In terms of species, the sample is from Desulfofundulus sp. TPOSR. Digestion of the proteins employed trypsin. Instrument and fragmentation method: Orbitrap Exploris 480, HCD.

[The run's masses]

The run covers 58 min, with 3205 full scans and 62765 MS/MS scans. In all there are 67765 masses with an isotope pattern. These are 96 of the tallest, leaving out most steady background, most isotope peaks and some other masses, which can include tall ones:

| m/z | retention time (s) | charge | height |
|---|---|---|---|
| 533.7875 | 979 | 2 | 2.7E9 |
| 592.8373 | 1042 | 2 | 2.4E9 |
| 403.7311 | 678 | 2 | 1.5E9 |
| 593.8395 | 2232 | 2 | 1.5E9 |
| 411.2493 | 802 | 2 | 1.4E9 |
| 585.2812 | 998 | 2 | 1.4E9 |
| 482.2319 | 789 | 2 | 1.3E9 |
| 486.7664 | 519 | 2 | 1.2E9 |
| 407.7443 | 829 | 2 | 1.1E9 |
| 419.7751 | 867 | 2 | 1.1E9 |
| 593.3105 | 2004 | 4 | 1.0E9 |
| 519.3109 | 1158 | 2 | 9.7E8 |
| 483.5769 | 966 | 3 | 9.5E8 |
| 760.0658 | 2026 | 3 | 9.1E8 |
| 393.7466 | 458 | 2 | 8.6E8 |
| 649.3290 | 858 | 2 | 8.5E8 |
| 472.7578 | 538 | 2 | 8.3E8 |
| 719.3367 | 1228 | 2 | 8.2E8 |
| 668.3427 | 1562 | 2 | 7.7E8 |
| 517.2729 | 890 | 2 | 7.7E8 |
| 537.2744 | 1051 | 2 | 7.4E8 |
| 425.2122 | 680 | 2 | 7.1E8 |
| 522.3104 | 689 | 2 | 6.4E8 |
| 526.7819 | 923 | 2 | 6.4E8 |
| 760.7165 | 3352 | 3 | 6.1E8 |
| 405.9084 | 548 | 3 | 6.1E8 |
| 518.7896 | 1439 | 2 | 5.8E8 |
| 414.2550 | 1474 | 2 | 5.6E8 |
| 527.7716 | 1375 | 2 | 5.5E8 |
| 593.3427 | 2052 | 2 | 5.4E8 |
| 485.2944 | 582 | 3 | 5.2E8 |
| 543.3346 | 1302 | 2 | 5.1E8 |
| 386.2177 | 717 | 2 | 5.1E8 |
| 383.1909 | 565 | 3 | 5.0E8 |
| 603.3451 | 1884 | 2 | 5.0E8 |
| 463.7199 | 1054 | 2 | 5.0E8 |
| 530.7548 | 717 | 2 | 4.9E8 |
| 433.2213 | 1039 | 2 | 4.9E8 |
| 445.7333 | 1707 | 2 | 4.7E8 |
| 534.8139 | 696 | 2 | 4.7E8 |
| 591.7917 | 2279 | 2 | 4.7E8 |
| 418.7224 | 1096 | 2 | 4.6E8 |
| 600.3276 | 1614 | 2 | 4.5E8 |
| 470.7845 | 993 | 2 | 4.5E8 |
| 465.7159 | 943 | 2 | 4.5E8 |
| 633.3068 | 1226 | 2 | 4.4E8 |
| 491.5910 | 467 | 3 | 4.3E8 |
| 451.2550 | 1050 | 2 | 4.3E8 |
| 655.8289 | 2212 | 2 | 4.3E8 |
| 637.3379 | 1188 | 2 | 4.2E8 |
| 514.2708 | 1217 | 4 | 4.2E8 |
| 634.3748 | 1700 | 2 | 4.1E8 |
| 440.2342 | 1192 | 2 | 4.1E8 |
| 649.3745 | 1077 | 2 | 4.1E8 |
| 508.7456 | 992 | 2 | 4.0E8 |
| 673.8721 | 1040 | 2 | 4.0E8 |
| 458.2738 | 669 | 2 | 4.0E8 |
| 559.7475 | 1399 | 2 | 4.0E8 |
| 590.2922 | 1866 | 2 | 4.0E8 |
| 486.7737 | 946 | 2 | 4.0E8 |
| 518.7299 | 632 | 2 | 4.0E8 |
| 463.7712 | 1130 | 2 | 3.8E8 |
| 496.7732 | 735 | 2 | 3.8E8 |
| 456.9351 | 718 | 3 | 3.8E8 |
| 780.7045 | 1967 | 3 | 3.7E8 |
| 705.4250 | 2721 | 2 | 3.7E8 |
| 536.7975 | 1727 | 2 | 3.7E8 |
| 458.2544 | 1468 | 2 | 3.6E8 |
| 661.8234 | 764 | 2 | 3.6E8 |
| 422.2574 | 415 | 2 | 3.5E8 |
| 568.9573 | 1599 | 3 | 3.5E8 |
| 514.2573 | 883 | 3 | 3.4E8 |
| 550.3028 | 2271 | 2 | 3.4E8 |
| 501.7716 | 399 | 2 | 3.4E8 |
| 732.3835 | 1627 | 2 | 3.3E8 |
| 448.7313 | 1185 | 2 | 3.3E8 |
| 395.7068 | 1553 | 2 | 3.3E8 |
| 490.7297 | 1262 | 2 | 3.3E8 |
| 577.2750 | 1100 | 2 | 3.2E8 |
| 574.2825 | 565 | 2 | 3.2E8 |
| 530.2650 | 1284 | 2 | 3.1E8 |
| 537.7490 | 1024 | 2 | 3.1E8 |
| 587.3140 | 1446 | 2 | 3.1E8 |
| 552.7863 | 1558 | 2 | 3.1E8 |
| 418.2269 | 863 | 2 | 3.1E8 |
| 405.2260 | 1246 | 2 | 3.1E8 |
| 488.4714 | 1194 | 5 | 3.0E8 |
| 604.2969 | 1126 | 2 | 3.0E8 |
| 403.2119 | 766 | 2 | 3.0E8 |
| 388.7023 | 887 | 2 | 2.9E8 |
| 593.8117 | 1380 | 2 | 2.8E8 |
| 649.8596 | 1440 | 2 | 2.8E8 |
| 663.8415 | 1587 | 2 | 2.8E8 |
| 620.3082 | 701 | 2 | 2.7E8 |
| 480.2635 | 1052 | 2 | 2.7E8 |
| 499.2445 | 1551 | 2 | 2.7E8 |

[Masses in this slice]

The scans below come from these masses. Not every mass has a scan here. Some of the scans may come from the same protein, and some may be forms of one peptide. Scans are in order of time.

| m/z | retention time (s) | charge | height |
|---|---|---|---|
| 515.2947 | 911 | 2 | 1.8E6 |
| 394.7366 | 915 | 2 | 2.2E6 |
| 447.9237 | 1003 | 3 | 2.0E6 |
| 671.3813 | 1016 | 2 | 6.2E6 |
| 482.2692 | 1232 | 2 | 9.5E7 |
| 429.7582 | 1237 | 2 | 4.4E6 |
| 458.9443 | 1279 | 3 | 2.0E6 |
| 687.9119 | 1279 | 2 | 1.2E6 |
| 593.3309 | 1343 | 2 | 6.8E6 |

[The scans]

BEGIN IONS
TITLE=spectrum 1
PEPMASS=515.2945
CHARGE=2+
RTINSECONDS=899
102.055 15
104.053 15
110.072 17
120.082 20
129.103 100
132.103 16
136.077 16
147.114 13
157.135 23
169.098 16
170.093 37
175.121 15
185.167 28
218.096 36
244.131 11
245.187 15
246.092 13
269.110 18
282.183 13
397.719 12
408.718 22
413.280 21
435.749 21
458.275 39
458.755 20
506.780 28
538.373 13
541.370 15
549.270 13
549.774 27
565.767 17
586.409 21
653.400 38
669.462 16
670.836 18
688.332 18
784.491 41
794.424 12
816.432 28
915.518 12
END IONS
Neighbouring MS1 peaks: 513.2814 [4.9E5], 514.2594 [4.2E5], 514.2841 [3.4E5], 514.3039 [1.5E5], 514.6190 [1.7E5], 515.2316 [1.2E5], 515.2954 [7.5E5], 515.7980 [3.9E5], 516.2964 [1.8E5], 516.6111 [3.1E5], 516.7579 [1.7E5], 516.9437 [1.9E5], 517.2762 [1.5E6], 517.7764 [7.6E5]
Assigned peaks: imm. M (104.053), y1 (132.103), a2 (218.096), y2 (245.187), b2 (246.092), int. PAL (282.183), y4 (413.280), y8++ (458.275), precursor-NH3++ (506.780), y5 (541.370), y6 (669.462), y7 (784.491), y8 (915.518)
Hits:
* NMDKKPALL [99%]
From: Uncharacterized protein (SAMN02745219_03079, A0A1M6L7X1, Desulfofundulus thermosubterraneus)

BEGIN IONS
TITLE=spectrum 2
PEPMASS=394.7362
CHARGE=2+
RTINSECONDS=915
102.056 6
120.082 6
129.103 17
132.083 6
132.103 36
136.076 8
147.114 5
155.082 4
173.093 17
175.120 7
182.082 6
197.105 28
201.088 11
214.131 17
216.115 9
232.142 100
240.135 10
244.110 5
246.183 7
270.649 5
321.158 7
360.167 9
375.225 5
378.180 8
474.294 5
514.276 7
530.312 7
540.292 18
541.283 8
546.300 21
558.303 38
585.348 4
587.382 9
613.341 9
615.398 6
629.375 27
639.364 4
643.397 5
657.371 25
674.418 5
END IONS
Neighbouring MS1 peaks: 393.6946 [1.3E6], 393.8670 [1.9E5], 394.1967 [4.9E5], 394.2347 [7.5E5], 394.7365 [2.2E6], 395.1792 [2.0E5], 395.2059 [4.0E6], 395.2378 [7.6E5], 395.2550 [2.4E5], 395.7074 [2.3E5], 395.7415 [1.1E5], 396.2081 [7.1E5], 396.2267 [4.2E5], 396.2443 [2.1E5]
Assigned peaks: y1 (132.103), b5-H2O++ (270.649), b5-H2O (540.292), b5-NH3 (541.283), b5 (558.303), y5 (587.382), a6 (629.375), b6-H2O (639.364), b6 (657.371), y6 (674.418)
Hits:
* NSRVTVL [98%]
From: ATP synthase epsilon chain (atpC, A0A1M6HP96, Desulfofundulus thermosubterraneus)

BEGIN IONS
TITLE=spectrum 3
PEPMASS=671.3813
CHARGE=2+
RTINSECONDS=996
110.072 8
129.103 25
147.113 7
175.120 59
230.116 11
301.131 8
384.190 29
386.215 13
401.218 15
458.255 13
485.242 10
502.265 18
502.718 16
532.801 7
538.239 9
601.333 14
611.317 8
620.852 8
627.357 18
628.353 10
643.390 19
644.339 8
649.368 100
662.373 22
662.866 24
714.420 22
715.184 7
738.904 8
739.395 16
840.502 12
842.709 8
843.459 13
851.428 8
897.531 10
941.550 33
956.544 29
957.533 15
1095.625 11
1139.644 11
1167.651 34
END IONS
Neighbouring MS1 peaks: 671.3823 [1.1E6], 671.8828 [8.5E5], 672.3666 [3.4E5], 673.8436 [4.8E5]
Assigned peaks: y1 (175.120), b2 (230.116), y3-NH3 (384.190), b3 (386.215), y3 (401.218), y4-NH3 (485.242), y4 (502.265), y5 (601.333), b5-NH3 (611.317), y10++ (620.852), b5 (628.353), precursor-H2O++ (662.373), precursor-NH3++ (662.866), y6 (714.420), b7 (840.502), y7 (843.459), b8 (941.550), y8 (956.544), y9-NH3 (1095.625), a10 (1139.644), b10 (1167.651)
Hits:
* TQRLEIVTPER [99%]
From: ATP synthase epsilon chain (atpC, A0A1M6HP96, Desulfofundulus thermosubterraneus)

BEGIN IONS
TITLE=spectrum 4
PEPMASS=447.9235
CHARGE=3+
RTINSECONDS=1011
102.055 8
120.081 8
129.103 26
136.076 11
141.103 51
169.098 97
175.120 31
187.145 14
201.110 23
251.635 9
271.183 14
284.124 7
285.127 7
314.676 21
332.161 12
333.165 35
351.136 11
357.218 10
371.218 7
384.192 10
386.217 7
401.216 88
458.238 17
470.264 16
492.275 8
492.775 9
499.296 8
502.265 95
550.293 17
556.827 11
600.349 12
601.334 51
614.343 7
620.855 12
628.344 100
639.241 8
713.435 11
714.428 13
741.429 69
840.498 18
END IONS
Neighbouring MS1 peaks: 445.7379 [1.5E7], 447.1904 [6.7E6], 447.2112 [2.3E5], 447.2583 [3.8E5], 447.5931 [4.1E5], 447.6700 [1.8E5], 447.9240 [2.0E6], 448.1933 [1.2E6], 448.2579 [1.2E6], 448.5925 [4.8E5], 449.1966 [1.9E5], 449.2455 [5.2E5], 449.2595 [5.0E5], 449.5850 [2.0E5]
The same neutral mass as scan 3, in a different charge state and at about the same time. Recurring here: that scan's b3, b5, b7, y1, y3, y4, y5 and y10++.
Assigned peaks: imm. E (102.055), y1 (175.120), y3++ (201.110), y4++ (251.635), b5++ (314.676), b6++ (371.218), y3-NH3 (384.192), b3 (386.217), y3 (401.216), y8-NH3++ (470.264), b4 (499.296), y4 (502.265), y9++ (556.827), a5 (600.349), y5 (601.334), y10++ (620.855), b5 (628.344), a6 (713.435), b6 (741.429), b7 (840.498)
Hits:
* TQRLEIVTPER [99%]
From: ATP synthase epsilon chain (atpC, A0A1M6HP96, Desulfofundulus thermosubterraneus)

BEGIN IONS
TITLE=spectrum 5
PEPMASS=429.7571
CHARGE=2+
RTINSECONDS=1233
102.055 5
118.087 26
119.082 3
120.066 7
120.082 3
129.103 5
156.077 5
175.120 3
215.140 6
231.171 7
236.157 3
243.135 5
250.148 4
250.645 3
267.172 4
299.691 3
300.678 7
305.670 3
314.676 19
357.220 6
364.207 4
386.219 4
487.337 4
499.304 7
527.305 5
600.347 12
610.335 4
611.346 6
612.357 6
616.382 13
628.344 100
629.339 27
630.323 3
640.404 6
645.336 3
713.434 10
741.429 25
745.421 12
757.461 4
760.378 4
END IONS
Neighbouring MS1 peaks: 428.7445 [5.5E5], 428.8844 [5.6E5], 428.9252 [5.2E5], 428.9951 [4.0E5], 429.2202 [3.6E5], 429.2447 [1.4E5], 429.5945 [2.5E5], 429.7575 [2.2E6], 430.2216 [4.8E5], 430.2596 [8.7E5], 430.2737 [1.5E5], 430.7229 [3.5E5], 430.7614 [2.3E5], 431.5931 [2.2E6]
Relative to scan 3, this peptide measures about 483.25 Da lighter. Recurring here: that scan's b3 and b5. Shifted by that mass: scan 3's y5 to 118.087 (y1 here), y6 to 231.171 (y2 here).
Assigned peaks: imm. E (102.055), y1 (118.087), int. LE-CO (215.140), y2 (231.171), int. LE (243.135), b5-H2O++ (305.670), b5++ (314.676), b3 (386.219), b4 (499.304), a5 (600.347), b5-H2O (610.335), b5 (628.344), a6 (713.434), b6 (741.429), y6 (757.461)
Hits:
* TQRLEIV [98%]
From: ATP synthase epsilon chain (atpC, A0A1M6HP96, Desulfofundulus thermosubterraneus)

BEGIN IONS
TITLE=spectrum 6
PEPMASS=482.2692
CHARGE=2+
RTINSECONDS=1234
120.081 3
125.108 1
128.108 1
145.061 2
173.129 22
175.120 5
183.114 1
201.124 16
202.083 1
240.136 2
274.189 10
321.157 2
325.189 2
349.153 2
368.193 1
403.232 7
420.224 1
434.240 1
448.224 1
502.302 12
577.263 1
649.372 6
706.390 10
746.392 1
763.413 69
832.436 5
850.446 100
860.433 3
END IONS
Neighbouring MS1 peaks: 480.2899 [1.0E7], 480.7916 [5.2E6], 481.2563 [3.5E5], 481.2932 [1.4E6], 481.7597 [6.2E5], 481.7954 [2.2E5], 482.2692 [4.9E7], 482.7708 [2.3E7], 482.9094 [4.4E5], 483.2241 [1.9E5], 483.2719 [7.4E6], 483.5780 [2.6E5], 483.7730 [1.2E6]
Assigned peaks: imm. F (120.081), int. SG (145.061), a2 (173.129), y1 (175.120), b2-H2O (183.114), b2 (201.124), int. SGG (202.083), b3-H2O (240.136), y2 (274.189), y5++ (325.189), int. SGGF (349.153), y3 (403.232), y4 (502.302), y5 (649.372), y6 (706.390), y7-NH3 (746.392), y7 (763.413), y8-H2O (832.436), y8 (850.446)
Hits:
* ISGGFVEVR [99%]
From: ATP synthase epsilon chain (atpC, A0A1M6HP96, Desulfofundulus thermosubterraneus)

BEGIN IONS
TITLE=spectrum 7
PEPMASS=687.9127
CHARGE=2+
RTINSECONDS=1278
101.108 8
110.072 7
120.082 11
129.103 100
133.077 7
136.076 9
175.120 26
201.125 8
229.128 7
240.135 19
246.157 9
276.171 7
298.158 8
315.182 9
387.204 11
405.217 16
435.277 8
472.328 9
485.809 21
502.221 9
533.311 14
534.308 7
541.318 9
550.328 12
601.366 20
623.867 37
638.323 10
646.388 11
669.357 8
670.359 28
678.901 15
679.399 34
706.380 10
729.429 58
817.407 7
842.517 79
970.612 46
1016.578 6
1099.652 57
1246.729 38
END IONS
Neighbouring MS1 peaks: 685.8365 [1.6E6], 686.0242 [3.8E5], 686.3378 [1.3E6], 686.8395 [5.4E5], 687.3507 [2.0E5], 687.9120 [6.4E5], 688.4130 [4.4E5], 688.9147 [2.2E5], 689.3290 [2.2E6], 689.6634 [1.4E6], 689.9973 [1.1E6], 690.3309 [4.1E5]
Assigned peaks: a1 (101.108), imm. F (120.082), y1 (175.120), y2-NH3 (229.128), y2 (246.157), b2 (276.171), b5-NH3++ (315.182), b3-H2O (387.204), b3 (405.217), y4 (472.328), y8++ (485.809), b4 (533.311), y9-H2O++ (541.318), y9++ (550.328), y5 (601.366), y10++ (623.867), b5 (646.388), precursor-H2O++ (678.901), precursor-NH3++ (679.399), y6 (729.429), y7 (842.517), y8 (970.612), b8 (1016.578), y9 (1099.652), y10 (1246.729)
Hits:
* KFEKLQEIIAR [99%]
From: NADH-quinone oxidoreductase subunit E (SAMN02745219_02956, A0A1M6KRI9, Desulfofundulus thermosubterraneus)

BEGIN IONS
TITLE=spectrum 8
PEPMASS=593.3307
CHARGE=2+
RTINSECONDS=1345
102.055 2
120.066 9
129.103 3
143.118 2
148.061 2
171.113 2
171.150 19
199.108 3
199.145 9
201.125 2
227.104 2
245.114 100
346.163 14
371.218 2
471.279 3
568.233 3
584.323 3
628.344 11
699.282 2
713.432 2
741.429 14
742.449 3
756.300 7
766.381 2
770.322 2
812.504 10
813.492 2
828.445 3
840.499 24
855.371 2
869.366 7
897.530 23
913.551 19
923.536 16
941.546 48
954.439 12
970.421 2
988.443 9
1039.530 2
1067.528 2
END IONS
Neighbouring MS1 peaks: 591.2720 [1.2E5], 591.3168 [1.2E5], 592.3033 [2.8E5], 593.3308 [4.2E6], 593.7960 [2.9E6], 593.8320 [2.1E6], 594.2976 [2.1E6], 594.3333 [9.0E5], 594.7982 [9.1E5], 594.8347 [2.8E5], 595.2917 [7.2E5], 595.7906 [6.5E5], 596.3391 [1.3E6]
Relative to scan 3, the neutral mass is about 156.10 Da lighter. Shared peaks include that scan's b5, b7 and b8. Shifted by that mass: scan 3's y3 to 245.114 (y2 here), y4 to 346.163 (y3 here).
Assigned peaks: imm. E (102.055), y1 (148.061), int. TP-CO (171.113), int. TP (199.108), int. VT (201.125), y2-H2O (227.104), y2 (245.114), y3 (346.163), b6++ (371.218), b8++ (471.279), precursor-H2O++ (584.323), b5 (628.344), a6 (713.432), b6 (741.429), a7 (812.504), b7 (840.499), a8 (913.551), b8-H2O (923.536), b8 (941.546)
Hits:
* TQRLEIVTPE [99%]
From: ATP synthase epsilon chain (atpC, A0A1M6HP96, Desulfofundulus thermosubterraneus)

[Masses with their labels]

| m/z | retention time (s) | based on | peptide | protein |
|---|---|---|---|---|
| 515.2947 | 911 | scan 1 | NMDKKPALL | Uncharacterized protein (A0A1M6L7X1) |
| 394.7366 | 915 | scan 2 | NSRVTVL | atpC |
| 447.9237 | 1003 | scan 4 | TQRLEIVTPER | atpC |
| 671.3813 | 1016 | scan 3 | TQRLEIVTPER | atpC |
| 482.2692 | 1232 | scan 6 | ISGGFVEVR | atpC |
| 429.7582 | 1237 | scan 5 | TQRLEIV | atpC |
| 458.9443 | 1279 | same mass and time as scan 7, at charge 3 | KFEKLQEIIAR | NADH-quinone oxidoreductase subunit E (A0A1M6KRI9) |
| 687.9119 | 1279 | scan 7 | KFEKLQEIIAR | NADH-quinone oxidoreductase subunit E (A0A1M6KRI9) |
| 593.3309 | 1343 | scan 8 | TQRLEIVTPE | atpC |

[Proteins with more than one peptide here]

- Scans 2, 3, 4, 5, 6 and 8: 5 peptides of ATP synthase epsilon chain (atpC, A0A1M6HP96, Desulfofundulus thermosubterraneus). These scans cover residues 5-15 and 65-80 of its 133 residues.